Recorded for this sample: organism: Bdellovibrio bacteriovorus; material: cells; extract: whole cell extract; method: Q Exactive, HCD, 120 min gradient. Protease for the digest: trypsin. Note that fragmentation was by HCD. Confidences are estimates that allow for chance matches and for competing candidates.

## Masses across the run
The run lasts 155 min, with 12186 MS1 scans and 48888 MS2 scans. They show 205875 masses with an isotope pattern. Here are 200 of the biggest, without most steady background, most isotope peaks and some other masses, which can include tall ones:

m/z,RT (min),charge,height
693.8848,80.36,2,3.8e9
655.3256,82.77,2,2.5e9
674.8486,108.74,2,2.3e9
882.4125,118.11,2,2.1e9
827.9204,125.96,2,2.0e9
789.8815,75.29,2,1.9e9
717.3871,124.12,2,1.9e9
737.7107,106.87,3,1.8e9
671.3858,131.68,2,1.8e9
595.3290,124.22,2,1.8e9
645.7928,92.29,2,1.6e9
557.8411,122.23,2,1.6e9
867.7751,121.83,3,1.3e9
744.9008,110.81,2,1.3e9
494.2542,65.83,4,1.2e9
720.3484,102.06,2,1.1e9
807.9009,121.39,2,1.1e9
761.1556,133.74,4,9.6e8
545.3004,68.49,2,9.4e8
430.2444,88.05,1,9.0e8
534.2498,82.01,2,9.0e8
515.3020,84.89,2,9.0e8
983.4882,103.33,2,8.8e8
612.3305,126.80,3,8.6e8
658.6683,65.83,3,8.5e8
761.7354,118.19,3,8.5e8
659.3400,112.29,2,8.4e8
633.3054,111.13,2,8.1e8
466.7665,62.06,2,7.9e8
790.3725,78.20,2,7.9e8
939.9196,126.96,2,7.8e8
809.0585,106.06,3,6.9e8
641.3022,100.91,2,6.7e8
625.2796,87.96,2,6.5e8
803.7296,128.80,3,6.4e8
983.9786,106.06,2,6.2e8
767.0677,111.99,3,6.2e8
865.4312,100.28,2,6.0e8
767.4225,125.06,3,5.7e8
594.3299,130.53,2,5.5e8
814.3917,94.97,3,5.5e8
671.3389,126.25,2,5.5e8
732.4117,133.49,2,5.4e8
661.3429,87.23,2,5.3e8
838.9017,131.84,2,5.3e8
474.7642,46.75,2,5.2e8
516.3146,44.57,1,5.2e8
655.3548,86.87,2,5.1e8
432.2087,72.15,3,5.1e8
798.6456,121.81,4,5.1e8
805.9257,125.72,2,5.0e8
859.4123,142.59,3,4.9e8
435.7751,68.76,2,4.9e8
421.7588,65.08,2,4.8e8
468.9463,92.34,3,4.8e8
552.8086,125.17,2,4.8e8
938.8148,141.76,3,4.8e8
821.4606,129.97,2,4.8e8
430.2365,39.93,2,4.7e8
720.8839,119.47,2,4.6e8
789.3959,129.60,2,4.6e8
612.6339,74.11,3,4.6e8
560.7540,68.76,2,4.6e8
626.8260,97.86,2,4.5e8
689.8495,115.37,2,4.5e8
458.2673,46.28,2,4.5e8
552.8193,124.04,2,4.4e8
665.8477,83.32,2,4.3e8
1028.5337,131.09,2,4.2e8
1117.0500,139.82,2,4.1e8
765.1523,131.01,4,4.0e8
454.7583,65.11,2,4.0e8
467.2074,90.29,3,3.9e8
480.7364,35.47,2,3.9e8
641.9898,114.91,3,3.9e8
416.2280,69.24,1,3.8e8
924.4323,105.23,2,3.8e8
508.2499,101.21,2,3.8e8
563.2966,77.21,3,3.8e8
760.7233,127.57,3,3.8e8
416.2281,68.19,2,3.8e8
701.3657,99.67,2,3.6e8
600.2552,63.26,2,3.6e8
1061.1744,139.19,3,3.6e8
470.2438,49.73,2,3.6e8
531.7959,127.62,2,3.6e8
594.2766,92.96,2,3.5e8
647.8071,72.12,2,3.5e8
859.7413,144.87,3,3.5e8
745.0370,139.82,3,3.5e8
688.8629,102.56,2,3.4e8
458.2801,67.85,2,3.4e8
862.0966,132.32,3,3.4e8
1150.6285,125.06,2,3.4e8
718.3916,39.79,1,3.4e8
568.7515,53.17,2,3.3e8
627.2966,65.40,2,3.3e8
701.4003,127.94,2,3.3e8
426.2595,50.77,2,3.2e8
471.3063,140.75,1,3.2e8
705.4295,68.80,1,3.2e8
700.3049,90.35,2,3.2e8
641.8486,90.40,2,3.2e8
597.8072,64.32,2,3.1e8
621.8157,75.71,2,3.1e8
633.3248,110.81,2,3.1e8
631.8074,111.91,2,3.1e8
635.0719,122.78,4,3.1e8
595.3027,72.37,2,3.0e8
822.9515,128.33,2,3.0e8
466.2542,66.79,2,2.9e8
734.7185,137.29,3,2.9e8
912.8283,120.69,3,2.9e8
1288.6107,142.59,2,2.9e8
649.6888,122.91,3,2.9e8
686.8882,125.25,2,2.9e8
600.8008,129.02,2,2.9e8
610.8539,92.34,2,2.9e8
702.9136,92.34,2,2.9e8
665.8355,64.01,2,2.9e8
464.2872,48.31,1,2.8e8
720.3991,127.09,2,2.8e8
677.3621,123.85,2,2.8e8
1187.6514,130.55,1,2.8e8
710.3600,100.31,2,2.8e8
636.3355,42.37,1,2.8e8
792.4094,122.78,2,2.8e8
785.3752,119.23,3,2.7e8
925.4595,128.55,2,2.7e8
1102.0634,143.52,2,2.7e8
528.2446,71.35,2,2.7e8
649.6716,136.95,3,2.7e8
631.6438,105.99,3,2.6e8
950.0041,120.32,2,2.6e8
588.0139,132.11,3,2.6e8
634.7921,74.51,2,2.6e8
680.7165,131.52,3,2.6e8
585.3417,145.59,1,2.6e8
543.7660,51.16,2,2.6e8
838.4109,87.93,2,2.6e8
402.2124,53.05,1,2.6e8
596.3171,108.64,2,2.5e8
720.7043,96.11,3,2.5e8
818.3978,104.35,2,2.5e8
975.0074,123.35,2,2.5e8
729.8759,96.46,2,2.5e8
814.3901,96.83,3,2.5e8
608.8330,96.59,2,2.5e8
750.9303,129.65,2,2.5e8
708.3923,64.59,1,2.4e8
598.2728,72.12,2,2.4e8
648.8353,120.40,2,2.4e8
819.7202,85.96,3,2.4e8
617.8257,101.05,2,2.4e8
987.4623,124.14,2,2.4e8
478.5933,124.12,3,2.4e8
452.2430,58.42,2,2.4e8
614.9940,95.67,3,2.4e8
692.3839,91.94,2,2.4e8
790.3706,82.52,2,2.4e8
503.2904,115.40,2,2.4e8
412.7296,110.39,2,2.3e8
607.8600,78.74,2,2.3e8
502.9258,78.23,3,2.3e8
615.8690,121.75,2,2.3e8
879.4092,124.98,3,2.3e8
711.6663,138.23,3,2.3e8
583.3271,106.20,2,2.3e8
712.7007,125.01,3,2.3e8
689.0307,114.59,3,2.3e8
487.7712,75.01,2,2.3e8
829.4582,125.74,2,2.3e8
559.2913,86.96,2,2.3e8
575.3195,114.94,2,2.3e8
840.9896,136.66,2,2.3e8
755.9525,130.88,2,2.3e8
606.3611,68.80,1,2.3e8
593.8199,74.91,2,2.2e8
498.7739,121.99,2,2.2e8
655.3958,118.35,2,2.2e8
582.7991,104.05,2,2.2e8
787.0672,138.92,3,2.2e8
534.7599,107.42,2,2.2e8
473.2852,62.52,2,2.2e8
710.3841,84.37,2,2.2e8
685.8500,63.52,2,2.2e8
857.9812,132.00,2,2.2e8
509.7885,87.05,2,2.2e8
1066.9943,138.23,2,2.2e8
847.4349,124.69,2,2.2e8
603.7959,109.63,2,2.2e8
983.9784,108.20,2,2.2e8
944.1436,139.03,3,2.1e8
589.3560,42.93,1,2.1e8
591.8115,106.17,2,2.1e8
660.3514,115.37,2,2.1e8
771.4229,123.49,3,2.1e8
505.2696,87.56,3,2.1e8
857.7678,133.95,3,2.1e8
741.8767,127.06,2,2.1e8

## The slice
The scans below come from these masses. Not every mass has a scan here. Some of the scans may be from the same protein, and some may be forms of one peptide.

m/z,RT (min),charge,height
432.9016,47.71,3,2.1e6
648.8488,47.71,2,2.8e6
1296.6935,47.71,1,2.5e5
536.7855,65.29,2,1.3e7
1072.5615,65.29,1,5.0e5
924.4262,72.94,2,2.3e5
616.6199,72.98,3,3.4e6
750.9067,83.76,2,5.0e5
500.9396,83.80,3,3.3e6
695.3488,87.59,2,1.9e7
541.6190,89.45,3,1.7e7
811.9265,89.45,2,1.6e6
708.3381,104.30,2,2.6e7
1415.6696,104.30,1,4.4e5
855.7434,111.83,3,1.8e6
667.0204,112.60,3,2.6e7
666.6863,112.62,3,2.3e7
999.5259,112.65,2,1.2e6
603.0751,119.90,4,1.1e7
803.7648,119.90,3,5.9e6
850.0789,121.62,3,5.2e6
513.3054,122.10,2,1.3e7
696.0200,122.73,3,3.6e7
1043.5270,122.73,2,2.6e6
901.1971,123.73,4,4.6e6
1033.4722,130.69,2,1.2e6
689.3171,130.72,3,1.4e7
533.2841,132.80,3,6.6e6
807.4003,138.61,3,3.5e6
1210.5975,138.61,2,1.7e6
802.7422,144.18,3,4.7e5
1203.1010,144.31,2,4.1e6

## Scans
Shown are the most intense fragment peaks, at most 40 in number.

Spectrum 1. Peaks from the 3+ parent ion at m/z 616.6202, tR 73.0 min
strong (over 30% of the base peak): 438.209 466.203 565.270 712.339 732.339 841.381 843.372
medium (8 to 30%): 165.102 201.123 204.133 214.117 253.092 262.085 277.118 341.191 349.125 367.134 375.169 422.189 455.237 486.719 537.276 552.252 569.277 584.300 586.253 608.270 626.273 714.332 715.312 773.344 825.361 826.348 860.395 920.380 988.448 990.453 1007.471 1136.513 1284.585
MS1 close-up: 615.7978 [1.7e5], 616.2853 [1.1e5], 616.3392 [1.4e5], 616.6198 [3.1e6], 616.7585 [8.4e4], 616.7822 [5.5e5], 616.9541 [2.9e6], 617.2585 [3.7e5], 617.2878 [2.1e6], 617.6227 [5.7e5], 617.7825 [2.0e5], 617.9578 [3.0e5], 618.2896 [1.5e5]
Ranking:
1. HDNVVFEFQYNNHGK (confidence 0.99)
Peak assignments:
466.203	b4
565.270	b5
732.339	y6
841.381	b7
843.372	y7-NH3
712.339	b6
438.209	y4-NH3
341.191	y3
569.277	y5
253.092	b2
277.118	internal-FE
367.134	b3
1007.471	y8
860.395	y7
537.276	a5
552.252	y5-NH3
715.312	y6-NH3
988.448	b8
349.125	b3-H2O
455.237	y4
422.189	y7-NH3++
1136.513	y9
204.133	y2
Probably co-isolated: VGGVM[+15.9949]FYNDSK [z=2] - b3 214.117, y5 626.273, y6 773.344, y7 920.380

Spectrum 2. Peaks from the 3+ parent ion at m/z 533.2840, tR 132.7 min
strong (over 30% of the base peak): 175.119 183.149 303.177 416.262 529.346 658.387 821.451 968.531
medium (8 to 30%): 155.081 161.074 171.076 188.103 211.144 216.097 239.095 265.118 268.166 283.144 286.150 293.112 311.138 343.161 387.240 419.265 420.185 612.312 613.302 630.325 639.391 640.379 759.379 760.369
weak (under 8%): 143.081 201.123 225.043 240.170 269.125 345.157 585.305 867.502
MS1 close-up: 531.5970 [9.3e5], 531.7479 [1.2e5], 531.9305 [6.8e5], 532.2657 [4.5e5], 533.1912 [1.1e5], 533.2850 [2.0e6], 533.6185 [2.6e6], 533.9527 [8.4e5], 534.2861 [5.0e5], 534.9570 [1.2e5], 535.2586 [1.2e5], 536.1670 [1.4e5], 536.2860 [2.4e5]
Ranking:
1. NTFGPIFYELIQR (confidence 0.99)
Peak assignments:
529.346	y4
658.387	y5
821.451	y6
416.262	y3
175.119	y1
183.149	internal-PI-CO
303.177	y2
760.369	b7-NH3
613.302	b6-NH3
286.150	y2-NH3
293.112	internal-YE
265.118	internal-YE-CO
612.312	b6-H2O
283.144	internal-FY-CO
640.379	y5-H2O
216.097	b2
188.103	a2
420.185	b4
155.081	internal-GP
759.379	b7-H2O
268.166	internal-GPI
311.138	internal-FY
211.144	internal-PI
630.325	b6
345.157	b3-H2O

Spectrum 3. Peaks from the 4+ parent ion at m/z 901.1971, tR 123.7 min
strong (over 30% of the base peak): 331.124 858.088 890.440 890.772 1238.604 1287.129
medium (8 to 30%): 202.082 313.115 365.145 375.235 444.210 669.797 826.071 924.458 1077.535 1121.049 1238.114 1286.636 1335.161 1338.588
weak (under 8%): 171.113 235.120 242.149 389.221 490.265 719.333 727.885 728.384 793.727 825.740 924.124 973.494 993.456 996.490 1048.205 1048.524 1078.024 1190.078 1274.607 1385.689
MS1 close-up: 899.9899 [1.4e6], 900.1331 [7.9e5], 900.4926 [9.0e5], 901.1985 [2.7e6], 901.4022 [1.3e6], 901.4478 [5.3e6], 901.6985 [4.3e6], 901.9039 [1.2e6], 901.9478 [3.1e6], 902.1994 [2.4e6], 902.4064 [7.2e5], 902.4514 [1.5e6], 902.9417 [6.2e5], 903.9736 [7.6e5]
Ranking:
1. NSEIQFLTPPPHSYYEMIPERVPGVTEDISR (confidence 0.90)
Peak assignments:
890.772	y23+++ isotope
890.440	y23+++
858.088	y22+++
331.124	b3
1287.129	y22++ isotope
1335.161	y23++
202.082	b2
1286.636	y22++
1238.114	y21++
826.071	y21+++ isotope
375.235	y3
924.458	y24+++ isotope
1121.049	y19++
313.115	b3-H2O
444.210	b4
1077.535	y18++
728.384	y13++ isotope
1385.689	y24++
727.885	y13++
719.333	b6
490.265	y4
242.149	internal-IQ
973.494	y9
389.221	internal-IQF
924.124	y24+++
235.120	internal-PH
825.740	y21+++

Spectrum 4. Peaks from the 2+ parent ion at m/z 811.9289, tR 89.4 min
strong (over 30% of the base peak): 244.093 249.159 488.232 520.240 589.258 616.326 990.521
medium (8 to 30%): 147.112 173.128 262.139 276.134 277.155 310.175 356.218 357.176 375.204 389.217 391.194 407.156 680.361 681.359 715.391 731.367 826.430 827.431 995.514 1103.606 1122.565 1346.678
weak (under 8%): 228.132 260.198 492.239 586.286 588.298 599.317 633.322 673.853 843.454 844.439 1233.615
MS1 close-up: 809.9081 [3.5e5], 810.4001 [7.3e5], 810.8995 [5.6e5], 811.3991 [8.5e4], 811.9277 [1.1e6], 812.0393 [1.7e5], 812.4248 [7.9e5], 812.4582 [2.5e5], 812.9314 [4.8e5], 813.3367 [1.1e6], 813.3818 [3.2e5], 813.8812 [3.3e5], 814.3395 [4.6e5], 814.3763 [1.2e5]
Ranking:
1. LYNEIFQVKPEDK (confidence 0.99)
Peak assignments:
488.232	y4
990.521	y8
249.159	a2
616.326	y5
520.240	b4
244.093	internal-NE
262.139	y2
276.134	internal-FQ
1103.606	y9
357.176	internal-NEI
391.194	b3
1346.678	y11
715.391	y6
277.155	b2
147.112	y1
407.156	internal-YNE
681.359	b11++
826.430	y7-NH3
389.217	internal-IFQ
375.204	internal-FQV
633.322	b5
673.853	y11++
843.454	y7
228.132	internal-QV

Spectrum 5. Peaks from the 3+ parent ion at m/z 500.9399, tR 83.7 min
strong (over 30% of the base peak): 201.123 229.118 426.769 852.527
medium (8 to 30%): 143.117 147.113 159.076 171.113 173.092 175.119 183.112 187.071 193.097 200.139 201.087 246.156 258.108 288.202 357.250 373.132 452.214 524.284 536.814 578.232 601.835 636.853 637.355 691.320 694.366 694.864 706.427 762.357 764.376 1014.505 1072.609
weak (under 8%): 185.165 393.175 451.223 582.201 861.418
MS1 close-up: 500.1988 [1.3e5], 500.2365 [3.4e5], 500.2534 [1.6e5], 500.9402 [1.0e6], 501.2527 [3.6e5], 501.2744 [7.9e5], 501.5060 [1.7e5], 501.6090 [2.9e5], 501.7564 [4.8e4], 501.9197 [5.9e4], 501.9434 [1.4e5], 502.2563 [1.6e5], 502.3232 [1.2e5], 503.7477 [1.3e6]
Ranking:
1. LDAEGYPERLPLK (confidence 0.99)
Peak assignments:
852.527	y7
201.123	a2
229.118	b2
426.769	y7++
1072.609	y9
147.113	y1
694.864	y12++ isotope
258.108	internal-AEG
201.087	internal-AE
694.366	y12++
637.355	y11++ isotope
636.853	y11++
187.071	internal-DA
159.076	internal-DA-CO
173.092	internal-AE-CO
706.427	internal-PERLPL
357.250	y3
536.814	y9++
373.132	internal-DAEG

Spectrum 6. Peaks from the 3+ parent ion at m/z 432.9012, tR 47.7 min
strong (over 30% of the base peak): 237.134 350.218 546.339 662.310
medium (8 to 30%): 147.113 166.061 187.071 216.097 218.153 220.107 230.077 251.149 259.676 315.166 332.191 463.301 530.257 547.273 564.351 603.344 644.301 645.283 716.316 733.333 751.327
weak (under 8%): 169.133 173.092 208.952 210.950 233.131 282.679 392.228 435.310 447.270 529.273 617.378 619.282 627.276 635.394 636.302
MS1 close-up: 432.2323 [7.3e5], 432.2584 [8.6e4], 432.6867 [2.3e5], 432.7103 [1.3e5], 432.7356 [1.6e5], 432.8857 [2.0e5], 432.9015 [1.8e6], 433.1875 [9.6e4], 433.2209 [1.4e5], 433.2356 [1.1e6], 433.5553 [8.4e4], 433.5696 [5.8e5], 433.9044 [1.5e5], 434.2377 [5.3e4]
Ranking:
1. VHLITADNTNAK (confidence 0.99)
Peak assignments:
350.218	b3
237.134	b2
546.339	b5-H2O
662.310	y6
463.301	b4
218.153	y2
645.283	y6-NH3
530.257	y5-NH3
332.191	y3
147.113	y1
251.149	internal-HL
216.097	internal-NT
716.316	y7-NH3
315.166	y3-NH3
564.351	b5
187.071	internal-AD
230.077	internal-DN
644.301	y6-H2O
617.378	b6-H2O
282.679	b5++
435.310	a4
173.092	internal-TA
529.273	y5-H2O
635.394	b6

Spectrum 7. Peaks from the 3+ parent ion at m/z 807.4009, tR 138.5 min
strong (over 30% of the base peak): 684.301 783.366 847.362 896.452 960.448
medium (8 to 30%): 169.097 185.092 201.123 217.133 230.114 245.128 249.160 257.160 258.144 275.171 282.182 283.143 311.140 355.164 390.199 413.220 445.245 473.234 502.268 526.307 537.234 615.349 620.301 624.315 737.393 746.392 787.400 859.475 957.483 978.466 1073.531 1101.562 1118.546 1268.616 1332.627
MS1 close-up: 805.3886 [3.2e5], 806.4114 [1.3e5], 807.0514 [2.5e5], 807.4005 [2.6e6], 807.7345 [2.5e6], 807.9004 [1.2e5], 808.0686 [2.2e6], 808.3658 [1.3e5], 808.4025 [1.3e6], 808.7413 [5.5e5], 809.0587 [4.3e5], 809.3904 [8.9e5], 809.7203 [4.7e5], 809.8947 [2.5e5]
Ranking:
1. GATPFPAIYGIGDSLIYFM[+15.9949]DQK (confidence 0.90)
Peak assignments:
847.362	y6
684.301	y5
960.448	y7
783.366	y6-CH4SO
896.452	y7-CH4SO
217.133	internal-PF-CO
537.234	y4
169.097	internal-PA
390.199	y3
282.182	internal-PAI
620.301	y5-CH4SO
275.171	y2
1332.627	y11
957.483	b10-H2O
258.144	y2-NH3
230.114	b3
737.393	b8-H2O
413.220	internal-PFPA
245.128	internal-PF
502.268	internal-PAIYG
1268.616	y11-CH4SO
283.143	internal-YF-CO
615.349	internal-PAIYGI
473.234	y4-CH4SO
201.123	internal-SL
257.160	y2-H2O
311.140	internal-YF
1073.531	y8
624.315	b7-H2O
445.245	internal-PAIY

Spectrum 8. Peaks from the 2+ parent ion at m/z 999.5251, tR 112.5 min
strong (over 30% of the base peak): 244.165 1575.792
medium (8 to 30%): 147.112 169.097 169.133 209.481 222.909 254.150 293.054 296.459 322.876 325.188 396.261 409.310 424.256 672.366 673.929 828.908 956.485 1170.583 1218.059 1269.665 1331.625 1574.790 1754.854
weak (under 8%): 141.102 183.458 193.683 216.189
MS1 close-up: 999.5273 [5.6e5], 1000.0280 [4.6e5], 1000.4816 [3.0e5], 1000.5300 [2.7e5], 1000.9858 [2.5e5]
Ranking:
1. APVGVGFTVVDHFTNNVPK (confidence 0.99)
Peak assignments:
244.165	y2
1575.792	y14 isotope
1574.790	y14
424.256	b5
396.261	a5
1754.854	b17
325.188	b4
169.097	b2
828.908	y15-NH3++
1269.665	y11
956.485	y8
672.366	y6
1170.583	y10
254.150	internal-PVG
147.112	y1
141.102	a2

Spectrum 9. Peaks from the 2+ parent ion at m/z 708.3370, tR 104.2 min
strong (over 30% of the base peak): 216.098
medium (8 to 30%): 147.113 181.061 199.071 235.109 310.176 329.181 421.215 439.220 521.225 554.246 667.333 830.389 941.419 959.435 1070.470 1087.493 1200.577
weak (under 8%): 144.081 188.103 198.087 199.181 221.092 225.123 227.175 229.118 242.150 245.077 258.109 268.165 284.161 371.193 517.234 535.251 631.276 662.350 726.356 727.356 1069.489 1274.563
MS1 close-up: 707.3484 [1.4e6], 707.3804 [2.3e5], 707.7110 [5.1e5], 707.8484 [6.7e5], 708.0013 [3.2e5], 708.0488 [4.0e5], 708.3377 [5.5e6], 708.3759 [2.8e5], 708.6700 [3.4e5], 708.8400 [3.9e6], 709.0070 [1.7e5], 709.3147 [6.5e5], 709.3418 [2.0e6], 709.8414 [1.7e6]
Ranking:
1. SQIQEYLDEYK (confidence 0.99)
Peak assignments:
216.098	b2
1070.470	y8-NH3
1200.577	y9
959.435	y7
554.246	y4
1087.493	y8
830.389	y6
310.176	y2
667.333	y5
329.181	b3
199.071	b2-NH3
147.113	y1
439.220	y3
521.225	internal-EYLD
941.419	y7-H2O
242.150	internal-QI
258.109	internal-QE
371.193	internal-IQE
1069.489	y8-H2O
198.087	b2-H2O
188.103	a2
229.118	internal-LD
245.077	internal-DE
535.251	y8-H2O++

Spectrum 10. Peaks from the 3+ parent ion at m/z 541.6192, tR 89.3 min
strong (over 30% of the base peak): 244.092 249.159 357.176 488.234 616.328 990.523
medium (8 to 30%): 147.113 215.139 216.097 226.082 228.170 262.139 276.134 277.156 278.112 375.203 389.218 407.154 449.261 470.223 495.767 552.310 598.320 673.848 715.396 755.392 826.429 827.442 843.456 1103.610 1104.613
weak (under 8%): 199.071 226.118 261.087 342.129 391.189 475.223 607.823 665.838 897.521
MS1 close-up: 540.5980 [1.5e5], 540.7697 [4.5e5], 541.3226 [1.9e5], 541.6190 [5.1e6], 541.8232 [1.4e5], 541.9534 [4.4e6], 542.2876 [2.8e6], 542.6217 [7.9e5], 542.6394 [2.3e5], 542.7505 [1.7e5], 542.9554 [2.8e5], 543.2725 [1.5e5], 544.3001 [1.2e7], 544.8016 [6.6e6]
Same neutral mass as scan 4, in a different charge state and at about the same time. Recurring here: that scan's y2, y4, y5, y6, y7, y8, y9 and y11++.
Ranking:
1. LYNEIFQVKPEDK (confidence 0.99)
Peak assignments:
249.159	a2
488.234	y4
244.092	internal-NE
990.523	y8
616.328	y5
357.176	internal-NEI
262.139	y2
276.134	internal-FQ
715.396	y6
216.097	internal-NE-CO
278.112	internal-YN
495.767	y8++
1104.613	y9 isotope
843.456	y7
673.848	y11++
826.429	y7-NH3
407.154	internal-YNE
1103.610	y9
375.203	internal-FQV
277.156	b2
470.223	y4-H2O
226.082	internal-NE-H2O
147.113	y1
389.218	internal-IFQ
228.170	internal-VK
755.392	y12++
552.310	y9++
598.320	y5-H2O
342.129	internal-PED
607.823	b10-H2O++
391.189	y3

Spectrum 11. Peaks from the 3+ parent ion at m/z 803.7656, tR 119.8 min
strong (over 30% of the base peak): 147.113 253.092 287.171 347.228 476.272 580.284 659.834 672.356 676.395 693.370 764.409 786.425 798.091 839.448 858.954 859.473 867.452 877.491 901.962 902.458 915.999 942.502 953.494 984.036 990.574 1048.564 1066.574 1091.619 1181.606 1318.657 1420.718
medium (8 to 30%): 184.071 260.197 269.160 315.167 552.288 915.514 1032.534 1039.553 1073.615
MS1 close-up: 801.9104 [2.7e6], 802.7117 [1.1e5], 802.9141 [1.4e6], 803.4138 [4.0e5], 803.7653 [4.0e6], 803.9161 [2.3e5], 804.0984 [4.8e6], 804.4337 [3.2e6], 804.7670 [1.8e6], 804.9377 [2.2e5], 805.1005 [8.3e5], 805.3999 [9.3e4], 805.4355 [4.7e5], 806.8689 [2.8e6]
Ranking:
1. GSGIQHIALLTHDINYSLESLK (confidence 0.99)
Peak assignments:
1181.606	y10
693.370	b7
953.494	y8
672.356	b13++
347.228	y3
659.834	y11++
877.491	b9
1066.574	y9
287.171	a4
580.284	b6
764.409	b8
859.473	b9-H2O
147.113	y1
984.036	y17++
902.458	b17-NH3++
990.574	b10
798.091	p-NH3+++
676.395	y6
867.452	b16++
839.448	y7
1318.657	y11
253.092	internal-HD
1091.619	b11
1048.564	y9-H2O
901.962	b17-H2O++
858.954	y15++
476.272	y4
1039.553	y18-NH3++
1073.615	b11-H2O
315.167	b4
184.071	b3-H2O
915.514	y16++
260.197	y2
552.288	a6

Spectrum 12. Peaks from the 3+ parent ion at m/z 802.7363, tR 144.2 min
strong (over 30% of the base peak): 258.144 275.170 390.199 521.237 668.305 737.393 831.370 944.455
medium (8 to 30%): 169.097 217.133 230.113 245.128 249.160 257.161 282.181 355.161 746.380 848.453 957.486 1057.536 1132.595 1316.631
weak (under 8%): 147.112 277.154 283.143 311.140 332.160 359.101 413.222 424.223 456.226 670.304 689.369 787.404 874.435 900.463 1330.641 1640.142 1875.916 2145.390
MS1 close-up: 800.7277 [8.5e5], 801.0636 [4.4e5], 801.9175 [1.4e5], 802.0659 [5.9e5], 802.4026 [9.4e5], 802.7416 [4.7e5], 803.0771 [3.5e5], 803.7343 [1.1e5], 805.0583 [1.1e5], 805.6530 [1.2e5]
Ranking:
1. GATPFPAIYGIGDSLIYFMDQK at M+2 (confidence 0.90)
Peak assignments:
831.370	y6
668.305	y5
944.455	y7
521.237	y4
390.199	y3
258.144	y2-NH3
737.393	b8-H2O
275.170	y2
957.486	b10-H2O
282.181	internal-PAI
217.133	internal-PF-CO
230.113	b3
169.097	internal-PA
245.128	internal-PF
257.161	y2-H2O
1057.536	y8
249.160	internal-IY-CO
147.112	y1
283.143	internal-YF-CO
456.226	b5-H2O
689.369	internal-PFPAIY
424.223	internal-IYF
311.140	internal-YF
900.463	b9-H2O
277.154	internal-IY

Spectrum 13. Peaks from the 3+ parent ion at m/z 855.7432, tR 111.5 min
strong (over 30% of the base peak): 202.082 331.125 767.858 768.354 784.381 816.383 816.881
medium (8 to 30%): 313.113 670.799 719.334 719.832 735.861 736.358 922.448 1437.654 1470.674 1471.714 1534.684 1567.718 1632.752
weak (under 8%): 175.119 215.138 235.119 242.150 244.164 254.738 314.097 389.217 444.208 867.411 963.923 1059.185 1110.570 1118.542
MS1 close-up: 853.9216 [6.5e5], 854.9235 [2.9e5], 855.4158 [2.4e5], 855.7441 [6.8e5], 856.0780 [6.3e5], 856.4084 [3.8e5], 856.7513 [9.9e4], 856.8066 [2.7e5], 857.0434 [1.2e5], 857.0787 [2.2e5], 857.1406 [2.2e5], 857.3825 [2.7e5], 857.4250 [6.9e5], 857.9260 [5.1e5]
Ranking:
1. NSEIQFLTPPPHSYYEM[+15.9949]IPER at M+1 (confidence 0.90)
Peak assignments:
816.881	y13++ isotope
816.383	y13++
768.354	y12++ isotope
331.125	b3
202.082	b2
784.381	y13-CH4SO++
767.858	y12++
1437.654	y11
1534.684	y12
719.334	b6
313.113	b3-H2O
670.799	y10++
389.217	internal-IQF
242.150	internal-IQ
444.208	b4
235.119	internal-PH
314.097	b3-NH3
175.119	y1
215.138	internal-LT

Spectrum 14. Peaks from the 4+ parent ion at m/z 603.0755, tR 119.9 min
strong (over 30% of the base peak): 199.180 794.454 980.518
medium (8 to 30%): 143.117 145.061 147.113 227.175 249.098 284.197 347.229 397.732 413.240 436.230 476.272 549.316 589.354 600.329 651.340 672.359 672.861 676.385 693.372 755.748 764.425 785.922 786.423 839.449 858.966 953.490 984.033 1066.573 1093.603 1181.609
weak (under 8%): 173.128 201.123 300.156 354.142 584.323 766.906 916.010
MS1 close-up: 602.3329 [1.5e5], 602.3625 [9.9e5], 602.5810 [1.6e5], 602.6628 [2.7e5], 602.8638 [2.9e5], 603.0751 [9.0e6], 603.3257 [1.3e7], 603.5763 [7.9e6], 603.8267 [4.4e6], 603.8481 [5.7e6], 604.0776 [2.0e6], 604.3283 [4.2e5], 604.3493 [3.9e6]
Same neutral mass as scan 11, at another charge and at about the same time. The peaks in common include scan 11's y4, y6, y7, y8, y9, y10, y15++ and y17++.
Ranking:
1. GSGIQHIALLTHDINYSLESLK (confidence 0.99)
Peak assignments:
589.354	y5
676.385	y6
693.372	b7
953.490	y8
347.229	y3
147.113	y1
1181.609	y10
858.966	y15++
145.061	b2
476.272	y4
672.861	b13++ isotope
839.449	y7
755.748	y20+++
672.359	b13++
786.423	b15++ isotope
1066.573	y9
785.922	b15++
984.033	y17++
436.230	internal-GIQH
354.142	internal-THD
766.906	y13++
Probably co-isolated: ILGEPIVFYR [z=2] - b2 227.175, b3 284.197, b4 413.240, y4 584.323, y6 794.454, y8 980.518, y9 1093.603

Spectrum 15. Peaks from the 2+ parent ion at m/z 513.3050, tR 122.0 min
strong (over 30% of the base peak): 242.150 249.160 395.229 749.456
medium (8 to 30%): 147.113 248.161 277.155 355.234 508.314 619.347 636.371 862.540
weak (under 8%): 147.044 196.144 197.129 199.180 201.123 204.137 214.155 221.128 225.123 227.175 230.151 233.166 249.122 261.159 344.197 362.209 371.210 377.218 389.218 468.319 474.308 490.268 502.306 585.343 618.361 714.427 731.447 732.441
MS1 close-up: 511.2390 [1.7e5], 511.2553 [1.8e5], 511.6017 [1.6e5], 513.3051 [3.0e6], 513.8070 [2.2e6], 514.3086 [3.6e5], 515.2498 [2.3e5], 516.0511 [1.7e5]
Ranking:
1. YLLQIFTK (confidence 0.99)
Peak assignments:
249.160	a2
749.456	y6
242.150	internal-LQ
395.229	y3
355.234	internal-LLQ
277.155	b2
508.314	y4
862.540	y7
636.371	y5
248.161	y2
619.347	y5-NH3
147.113	y1
618.361	y5-H2O
199.180	internal-LL-CO
230.151	y2-H2O
261.159	internal-IF
502.306	internal-LQIF
214.155	internal-LQ-CO
389.218	internal-QIF
377.218	y3-H2O
731.447	y6-H2O
362.209	internal-IFT
468.319	internal-LLQI
227.175	internal-LL
233.166	internal-IF-CO
344.197	internal-IFT-H2O
249.122	internal-FT
490.268	internal-QIFT
221.128	internal-FT-CO

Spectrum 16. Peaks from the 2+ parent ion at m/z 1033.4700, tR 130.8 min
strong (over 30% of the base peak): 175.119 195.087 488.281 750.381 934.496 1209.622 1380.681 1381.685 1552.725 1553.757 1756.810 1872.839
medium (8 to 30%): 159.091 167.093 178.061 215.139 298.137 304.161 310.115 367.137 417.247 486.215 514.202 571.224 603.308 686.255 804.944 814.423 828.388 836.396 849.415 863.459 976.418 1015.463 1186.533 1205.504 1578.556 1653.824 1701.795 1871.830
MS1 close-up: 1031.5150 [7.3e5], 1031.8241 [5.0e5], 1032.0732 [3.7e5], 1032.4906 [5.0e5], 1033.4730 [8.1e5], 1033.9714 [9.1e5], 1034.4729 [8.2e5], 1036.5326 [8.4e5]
Ranking:
1. GHDGFGDGNFQALFDAIER (confidence 0.99)
Peak assignments:
488.281	y4
195.087	b2
1552.725	y14
1381.685	y12 isotope
750.381	y6
934.496	y8
175.119	y1
1380.681	y12
1872.839	y17 isotope
1209.622	y10
1756.810	y16
1871.830	y17
686.255	b7
603.308	y5
310.115	b3
167.093	a2
514.202	b5
863.459	y7
367.137	b4
417.247	y3
304.161	y2
571.224	b6

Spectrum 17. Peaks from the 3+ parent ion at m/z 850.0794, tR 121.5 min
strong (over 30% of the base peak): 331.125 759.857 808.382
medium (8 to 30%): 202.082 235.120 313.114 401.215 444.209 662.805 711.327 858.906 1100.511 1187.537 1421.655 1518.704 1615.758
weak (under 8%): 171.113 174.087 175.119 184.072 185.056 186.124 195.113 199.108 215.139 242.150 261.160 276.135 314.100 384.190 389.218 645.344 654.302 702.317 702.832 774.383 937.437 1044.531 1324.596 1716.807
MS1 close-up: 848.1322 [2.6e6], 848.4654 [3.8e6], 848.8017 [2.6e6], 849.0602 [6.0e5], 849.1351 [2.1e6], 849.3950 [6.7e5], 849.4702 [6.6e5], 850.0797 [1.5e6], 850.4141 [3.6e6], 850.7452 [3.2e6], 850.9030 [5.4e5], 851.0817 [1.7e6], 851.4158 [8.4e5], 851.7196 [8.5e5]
Relative to scan 3, the neutral mass is about 1053.54 Da lighter. The peaks in common include scan 3's b2, b3 and b4. Shifted by that mass, divided by the ion's charge: scan 3's y21++ to 711.327 (y11++ here), y22++ to 759.857 (y12++ here), y23++ to 808.382 (y13++ here), y24++ to 858.906 (y14++ here).
Ranking:
1. NSEIQFLTPPPHSYYEMIPER (confidence 0.70)
2. NSEIQFLTPPPHSYYEMLPER (confidence 0.25)
Mass alone cannot separate the I and L versions.
Peak assignments for the first candidate:
808.382	y13++
759.857	y12++
331.125	b3
202.082	b2
1421.655	y11
1518.704	y12
1615.758	y13
711.327	y11++
1187.537	y9
401.215	y3
662.805	y10++
313.114	b3-H2O
858.906	y14++
1100.511	y8
444.209	b4
235.120	internal-PH
175.119	y1
1324.596	y10
185.056	b2-NH3
389.218	internal-IQF
242.150	internal-IQ
702.317	b6-NH3
937.437	y7
171.113	internal-TP-CO
276.135	internal-QF
215.139	internal-LT
195.113	internal-PP
774.383	y6
645.344	y5
384.190	y3-NH3
184.072	b2-H2O
1716.807	y14
261.160	internal-FL
314.100	b3-NH3
199.108	internal-TP
174.087	a2

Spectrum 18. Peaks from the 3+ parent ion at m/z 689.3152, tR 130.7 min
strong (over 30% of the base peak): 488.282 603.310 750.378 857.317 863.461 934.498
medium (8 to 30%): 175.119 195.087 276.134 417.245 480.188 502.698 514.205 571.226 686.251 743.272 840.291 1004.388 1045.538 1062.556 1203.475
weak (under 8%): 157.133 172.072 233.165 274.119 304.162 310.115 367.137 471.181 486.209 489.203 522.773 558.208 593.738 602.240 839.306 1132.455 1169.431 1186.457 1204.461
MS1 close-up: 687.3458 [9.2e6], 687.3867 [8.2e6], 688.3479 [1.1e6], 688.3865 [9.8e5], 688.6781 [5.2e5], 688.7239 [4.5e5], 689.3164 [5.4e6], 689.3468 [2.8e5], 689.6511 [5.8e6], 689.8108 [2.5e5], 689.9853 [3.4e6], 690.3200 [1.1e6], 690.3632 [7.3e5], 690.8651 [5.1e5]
Same neutral mass as scan 16, at another charge and at about the same time. Recurring here: that scan's y1, y2, y3, y4, y5, y6, y7 and y8.
Ranking:
1. GHDGFGDGNFQALFDAIER (confidence 0.99)
Peak assignments:
750.378	y6
934.498	y8
863.461	y7
488.282	y4
603.310	y5
857.317	b9
175.119	y1
1004.388	b10
1062.556	y9
686.251	b7
195.087	b2
514.205	b5
502.698	b10++
276.134	internal-FQ
1203.475	b12
1045.538	y9-NH3
571.226	b6
743.272	b8
417.245	y3
840.291	b9-NH3
602.240	b12++
304.162	y2
839.306	b9-H2O
558.208	b11-NH3++
310.115	b3
522.773	y9-H2O++
486.209	a5
1132.455	b11
367.137	b4
1186.457	b12-NH3
172.072	internal-GN

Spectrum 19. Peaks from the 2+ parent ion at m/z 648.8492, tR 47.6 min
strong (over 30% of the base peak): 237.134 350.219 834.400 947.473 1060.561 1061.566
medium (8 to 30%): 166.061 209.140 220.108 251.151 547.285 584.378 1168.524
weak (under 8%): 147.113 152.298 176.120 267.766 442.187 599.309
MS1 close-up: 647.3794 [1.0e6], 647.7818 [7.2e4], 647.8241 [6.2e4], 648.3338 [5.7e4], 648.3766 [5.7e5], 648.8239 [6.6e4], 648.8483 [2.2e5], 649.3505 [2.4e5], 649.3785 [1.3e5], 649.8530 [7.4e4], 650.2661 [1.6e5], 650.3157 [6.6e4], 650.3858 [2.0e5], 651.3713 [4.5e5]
Same neutral mass as scan 6, in a different charge state and at about the same time. Shared peaks include scan 6's b2, b3 and y1.
Ranking:
1. VHLITADNTNAK (confidence 0.99)
Peak assignments:
237.134	b2
947.473	y9
350.219	b3
834.400	y8
1061.566	y10 isotope
1060.561	y10
547.285	y5
209.140	a2
251.151	internal-HL
599.309	y11++
147.113	y1

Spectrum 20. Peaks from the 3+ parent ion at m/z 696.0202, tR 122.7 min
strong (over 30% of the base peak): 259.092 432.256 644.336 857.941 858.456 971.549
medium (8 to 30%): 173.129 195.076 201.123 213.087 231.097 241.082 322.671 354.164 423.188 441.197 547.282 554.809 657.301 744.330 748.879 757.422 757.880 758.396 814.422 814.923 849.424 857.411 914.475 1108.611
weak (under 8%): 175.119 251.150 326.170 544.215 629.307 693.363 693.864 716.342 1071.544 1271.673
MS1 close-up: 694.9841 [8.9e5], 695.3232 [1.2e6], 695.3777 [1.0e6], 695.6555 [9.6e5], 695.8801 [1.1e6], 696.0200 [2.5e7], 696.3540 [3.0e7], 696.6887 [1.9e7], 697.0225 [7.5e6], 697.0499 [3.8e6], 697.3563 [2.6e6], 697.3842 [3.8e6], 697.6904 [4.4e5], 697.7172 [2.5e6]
Ranking:
1. EEISLENYHLTLPDGSLR (confidence 0.99)
Peak assignments:
858.456	y8
644.336	y6
432.256	y4
971.549	y9
259.092	b2
857.941	y15++
231.097	a2
1108.611	y10
241.082	b2-H2O
757.422	y7
757.880	y13++
814.923	y14++ isotope
201.123	internal-IS
173.129	internal-IS-CO
554.809	y10++
914.475	y16++
441.197	b4-H2O
814.422	y14++
213.087	internal-PD
547.282	y5
322.671	y6++
748.879	y13-H2O++
354.164	b3-H2O
849.424	y15-NH3++
326.170	internal-LPD
175.119	y1
693.864	y12++ isotope
1271.673	y11
251.150	internal-HL
693.363	y12++
544.215	internal-ENYH

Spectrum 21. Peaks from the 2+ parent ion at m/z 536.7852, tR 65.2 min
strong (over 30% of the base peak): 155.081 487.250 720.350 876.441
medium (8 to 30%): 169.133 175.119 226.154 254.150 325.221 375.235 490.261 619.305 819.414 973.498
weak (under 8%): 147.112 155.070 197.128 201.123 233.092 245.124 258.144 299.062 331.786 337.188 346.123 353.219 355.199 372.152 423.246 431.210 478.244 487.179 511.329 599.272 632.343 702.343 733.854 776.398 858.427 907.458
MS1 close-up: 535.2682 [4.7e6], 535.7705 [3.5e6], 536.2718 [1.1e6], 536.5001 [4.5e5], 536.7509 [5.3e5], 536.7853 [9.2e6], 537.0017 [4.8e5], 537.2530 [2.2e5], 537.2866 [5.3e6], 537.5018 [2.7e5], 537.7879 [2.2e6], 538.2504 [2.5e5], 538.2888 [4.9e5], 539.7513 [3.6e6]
Relative to scan 3, this peptide measures about 2529.20 Da lighter. Recurring here: scan 3's y3, y4 and y9.
Ranking:
1. VPGVTEDISR (confidence 0.99)
Peak assignments:
487.250	y9++
876.441	y8
720.350	y6
155.081	internal-PG
254.150	b3
819.414	y7
973.498	y9
619.305	y5
375.235	y3
490.261	y4
169.133	a2
325.221	a4
175.119	y1
226.154	a3
197.128	b2
478.244	y9-H2O++
346.123	internal-TED
702.343	y6-H2O
355.199	internal-PGVT
258.144	internal-GVT
353.219	b4
858.427	y8-H2O
245.124	y2-NH3
201.123	internal-VT

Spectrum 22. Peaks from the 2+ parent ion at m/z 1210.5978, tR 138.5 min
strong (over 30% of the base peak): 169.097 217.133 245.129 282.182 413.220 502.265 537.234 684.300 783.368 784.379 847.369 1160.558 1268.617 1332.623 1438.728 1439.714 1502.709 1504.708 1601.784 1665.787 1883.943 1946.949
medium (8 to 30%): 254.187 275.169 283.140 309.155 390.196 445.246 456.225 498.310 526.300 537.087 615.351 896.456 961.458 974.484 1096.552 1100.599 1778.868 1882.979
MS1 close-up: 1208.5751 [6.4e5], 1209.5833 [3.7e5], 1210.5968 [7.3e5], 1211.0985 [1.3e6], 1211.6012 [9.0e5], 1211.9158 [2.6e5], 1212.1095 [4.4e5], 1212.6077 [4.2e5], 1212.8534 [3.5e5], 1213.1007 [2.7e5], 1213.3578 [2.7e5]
Same neutral mass as scan 7, at another charge and at about the same time. The peaks in common include that scan's y2, y3, y4, y5, y6 and y11.
Ranking:
1. GATPFPAIYGIGDSLIYFM[+15.9949]DQK (confidence 0.99)
Peak assignments:
847.369	y6
1665.787	y14
1332.623	y11
217.133	internal-PF-CO
1502.709	y13
684.300	y5
1601.784	y14-CH4SO
413.220	internal-PFPA
169.097	internal-PA
282.182	internal-PAI
245.129	internal-PF
1946.949	y17
1268.617	y11-CH4SO
1160.558	y9
537.234	y4
1883.943	b18
502.265	internal-PAIYG
783.368	y6-CH4SO
1778.868	y15
615.351	internal-PAIYGI
445.246	internal-PAIY
456.225	b5-H2O
526.300	internal-PFPAI
275.169	y2
390.196	y3
309.155	b4-H2O

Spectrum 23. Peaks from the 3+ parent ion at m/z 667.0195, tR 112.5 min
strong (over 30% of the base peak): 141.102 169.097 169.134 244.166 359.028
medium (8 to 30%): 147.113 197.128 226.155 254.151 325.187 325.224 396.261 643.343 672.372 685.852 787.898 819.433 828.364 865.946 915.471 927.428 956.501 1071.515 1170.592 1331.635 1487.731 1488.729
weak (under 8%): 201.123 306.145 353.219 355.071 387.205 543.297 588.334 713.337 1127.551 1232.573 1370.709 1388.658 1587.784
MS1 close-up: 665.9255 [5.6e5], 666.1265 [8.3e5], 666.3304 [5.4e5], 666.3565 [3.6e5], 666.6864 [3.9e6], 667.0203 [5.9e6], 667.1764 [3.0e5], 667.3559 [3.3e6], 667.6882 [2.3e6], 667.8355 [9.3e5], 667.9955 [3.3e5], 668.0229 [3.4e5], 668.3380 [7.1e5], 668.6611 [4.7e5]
Ranking:
1. APVGVGFTVVDHFTNNVPK at M+1 (confidence 0.99)
Peak assignments:
244.166	y2
169.097	b2
141.102	a2
169.134	internal-PV-CO
865.946	y16++
226.155	y2-H2O
787.898	y14++
1071.515	y9
325.187	b4
197.128	internal-PV
1170.592	y10
254.151	internal-PVG
147.113	y1
819.433	y7
956.501	y8
915.471	y17++
672.372	y6
685.852	y12++
325.224	y3-H2O
306.145	internal-GFT
1370.709	y12
353.219	internal-PVGV
201.123	internal-TV

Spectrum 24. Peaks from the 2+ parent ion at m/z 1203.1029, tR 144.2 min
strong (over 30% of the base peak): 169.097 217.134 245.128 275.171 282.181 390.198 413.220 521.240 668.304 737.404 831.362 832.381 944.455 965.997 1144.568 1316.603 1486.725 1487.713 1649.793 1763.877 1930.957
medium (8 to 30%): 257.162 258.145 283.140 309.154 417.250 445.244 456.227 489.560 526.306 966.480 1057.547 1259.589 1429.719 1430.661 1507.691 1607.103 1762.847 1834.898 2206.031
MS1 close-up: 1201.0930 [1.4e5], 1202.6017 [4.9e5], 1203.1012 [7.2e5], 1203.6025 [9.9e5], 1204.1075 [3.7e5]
Ranking:
1. GATPFPAIYGIGDSLIYFMDQK at M+1 (confidence 0.99)
Peak assignments:
1649.793	y14
831.362	y6
1316.603	y11
668.304	y5
1486.725	y13
282.181	internal-PAI
217.134	internal-PF-CO
245.128	internal-PF
169.097	internal-PA
413.220	internal-PFPA
1930.957	y17
521.240	y4
737.404	b8-H2O
275.171	y2
944.455	y7
1144.568	y9
965.997	y17++
390.198	y3
526.306	internal-PFPAI
309.154	b4-H2O
456.227	b5-H2O
1429.719	y12
258.145	y2-NH3
445.244	internal-PAIY
1259.589	y10
1762.847	y15
1057.547	y8
257.162	y2-H2O

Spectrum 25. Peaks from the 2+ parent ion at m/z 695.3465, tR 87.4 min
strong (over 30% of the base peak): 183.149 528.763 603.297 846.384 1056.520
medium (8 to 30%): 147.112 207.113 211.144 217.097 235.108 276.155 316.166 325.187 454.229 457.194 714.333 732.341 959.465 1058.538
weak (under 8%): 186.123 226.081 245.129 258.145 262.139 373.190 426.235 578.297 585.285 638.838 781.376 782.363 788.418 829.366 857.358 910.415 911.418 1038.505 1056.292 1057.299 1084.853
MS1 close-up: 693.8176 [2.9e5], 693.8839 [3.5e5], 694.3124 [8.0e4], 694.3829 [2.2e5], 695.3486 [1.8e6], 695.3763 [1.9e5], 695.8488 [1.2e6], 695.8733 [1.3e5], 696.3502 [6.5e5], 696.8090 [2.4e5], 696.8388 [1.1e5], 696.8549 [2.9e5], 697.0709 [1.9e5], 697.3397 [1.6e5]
Ranking:
1. FSVPINEPTEEK (confidence 0.99)
Peak assignments:
1056.520	y9
846.384	y7
603.297	y5
528.763	y9++
183.149	internal-PI-CO
217.097	b2-H2O
235.108	b2
211.144	internal-PI
959.465	y8
316.166	b3-H2O
454.229	internal-PINE
207.113	a2
325.187	internal-PIN
732.341	y6
147.112	y1
457.194	internal-EPTE
276.155	y2
714.333	y6-H2O
585.285	y5-H2O
1038.505	y9-H2O
258.145	y2-H2O
578.297	y10++

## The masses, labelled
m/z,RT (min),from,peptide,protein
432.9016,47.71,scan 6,VHLITADNTNAK,Uncharacterized protein (Q6MJM7)
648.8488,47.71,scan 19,VHLITADNTNAK,Uncharacterized protein (Q6MJM7)
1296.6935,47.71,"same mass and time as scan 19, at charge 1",VHLITADNTNAK,Uncharacterized protein (Q6MJM7)
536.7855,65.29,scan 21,VPGVTEDISR,4-hydroxyphenylpyruvate dioxygenase (Q6MHJ8)
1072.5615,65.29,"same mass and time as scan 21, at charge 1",VPGVTEDISR,4-hydroxyphenylpyruvate dioxygenase (Q6MHJ8)
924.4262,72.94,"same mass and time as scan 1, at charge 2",HDNVVFEFQYNNHGK,Uncharacterized protein (Q6MJM7)
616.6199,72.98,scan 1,HDNVVFEFQYNNHGK,Uncharacterized protein (Q6MJM7)
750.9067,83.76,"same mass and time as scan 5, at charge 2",LDAEGYPERLPLK,Uncharacterized protein (Q6MJM7)
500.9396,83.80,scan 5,LDAEGYPERLPLK,Uncharacterized protein (Q6MJM7)
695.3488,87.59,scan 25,FSVPINEPTEEK,4-hydroxyphenylpyruvate dioxygenase (Q6MHJ8)
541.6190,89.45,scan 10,LYNEIFQVKPEDK,4-hydroxyphenylpyruvate dioxygenase (Q6MHJ8)
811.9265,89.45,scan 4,LYNEIFQVKPEDK,4-hydroxyphenylpyruvate dioxygenase (Q6MHJ8)
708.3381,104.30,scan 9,SQIQEYLDEYK,4-hydroxyphenylpyruvate dioxygenase (Q6MHJ8)
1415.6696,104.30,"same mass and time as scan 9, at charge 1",SQIQEYLDEYK,4-hydroxyphenylpyruvate dioxygenase (Q6MHJ8)
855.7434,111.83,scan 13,NSEIQFLTPPPHSYYEM[+15.9949]IPER at M+1,4-hydroxyphenylpyruvate dioxygenase (Q6MHJ8)
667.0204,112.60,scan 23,APVGVGFTVVDHFTNNVPK at M+1,4-hydroxyphenylpyruvate dioxygenase (Q6MHJ8)
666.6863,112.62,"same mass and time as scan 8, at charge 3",APVGVGFTVVDHFTNNVPK,4-hydroxyphenylpyruvate dioxygenase (Q6MHJ8)
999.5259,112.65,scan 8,APVGVGFTVVDHFTNNVPK,4-hydroxyphenylpyruvate dioxygenase (Q6MHJ8)
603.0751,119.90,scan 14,GSGIQHIALLTHDINYSLESLK,4-hydroxyphenylpyruvate dioxygenase (Q6MHJ8)
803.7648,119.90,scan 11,GSGIQHIALLTHDINYSLESLK,4-hydroxyphenylpyruvate dioxygenase (Q6MHJ8)
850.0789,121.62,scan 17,NSEIQFLTPPPHSYYEMIPER (I or L uncertain),4-hydroxyphenylpyruvate dioxygenase (Q6MHJ8)
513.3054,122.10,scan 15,YLLQIFTK,4-hydroxyphenylpyruvate dioxygenase (Q6MHJ8)
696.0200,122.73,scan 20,EEISLENYHLTLPDGSLR,Uncharacterized protein (Q6MJM7)
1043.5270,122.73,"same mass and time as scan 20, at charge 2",EEISLENYHLTLPDGSLR,Uncharacterized protein (Q6MJM7)
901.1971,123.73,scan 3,NSEIQFLTPPPHSYYEMIPERVPGVTEDISR,4-hydroxyphenylpyruvate dioxygenase (Q6MHJ8)
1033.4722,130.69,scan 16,GHDGFGDGNFQALFDAIER,4-hydroxyphenylpyruvate dioxygenase (Q6MHJ8)
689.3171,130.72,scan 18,GHDGFGDGNFQALFDAIER,4-hydroxyphenylpyruvate dioxygenase (Q6MHJ8)
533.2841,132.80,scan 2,NTFGPIFYELIQR,4-hydroxyphenylpyruvate dioxygenase (Q6MHJ8)
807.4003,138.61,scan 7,GATPFPAIYGIGDSLIYFM[+15.9949]DQK,4-hydroxyphenylpyruvate dioxygenase (Q6MHJ8)
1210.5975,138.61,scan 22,GATPFPAIYGIGDSLIYFM[+15.9949]DQK,4-hydroxyphenylpyruvate dioxygenase (Q6MHJ8)
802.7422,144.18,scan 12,GATPFPAIYGIGDSLIYFMDQK at M+2,4-hydroxyphenylpyruvate dioxygenase (Q6MHJ8)
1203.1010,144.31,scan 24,GATPFPAIYGIGDSLIYFMDQK at M+1,4-hydroxyphenylpyruvate dioxygenase (Q6MHJ8)

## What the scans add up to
- Scans 1, 5, 6, 19 and 20: 4 peptides of Uncharacterized protein (Bd2746, Q6MJM7). These scans cover residues 117-134, 136-147, 157-169 and 205-219 of its 231 residues.
- Scans 2, 3, 4, 7, 8, 9, 10, 11, 12, 13, 14, 15, 16, 17, 18, 21, 22, 23, 24 and 25: 12 peptides of 4-hydroxyphenylpyruvate dioxygenase (Bd3543, Q6MHJ8). These scans cover residues 112-133, 138-169, 212-287, 303-323 and 325-343 of its 352 residues.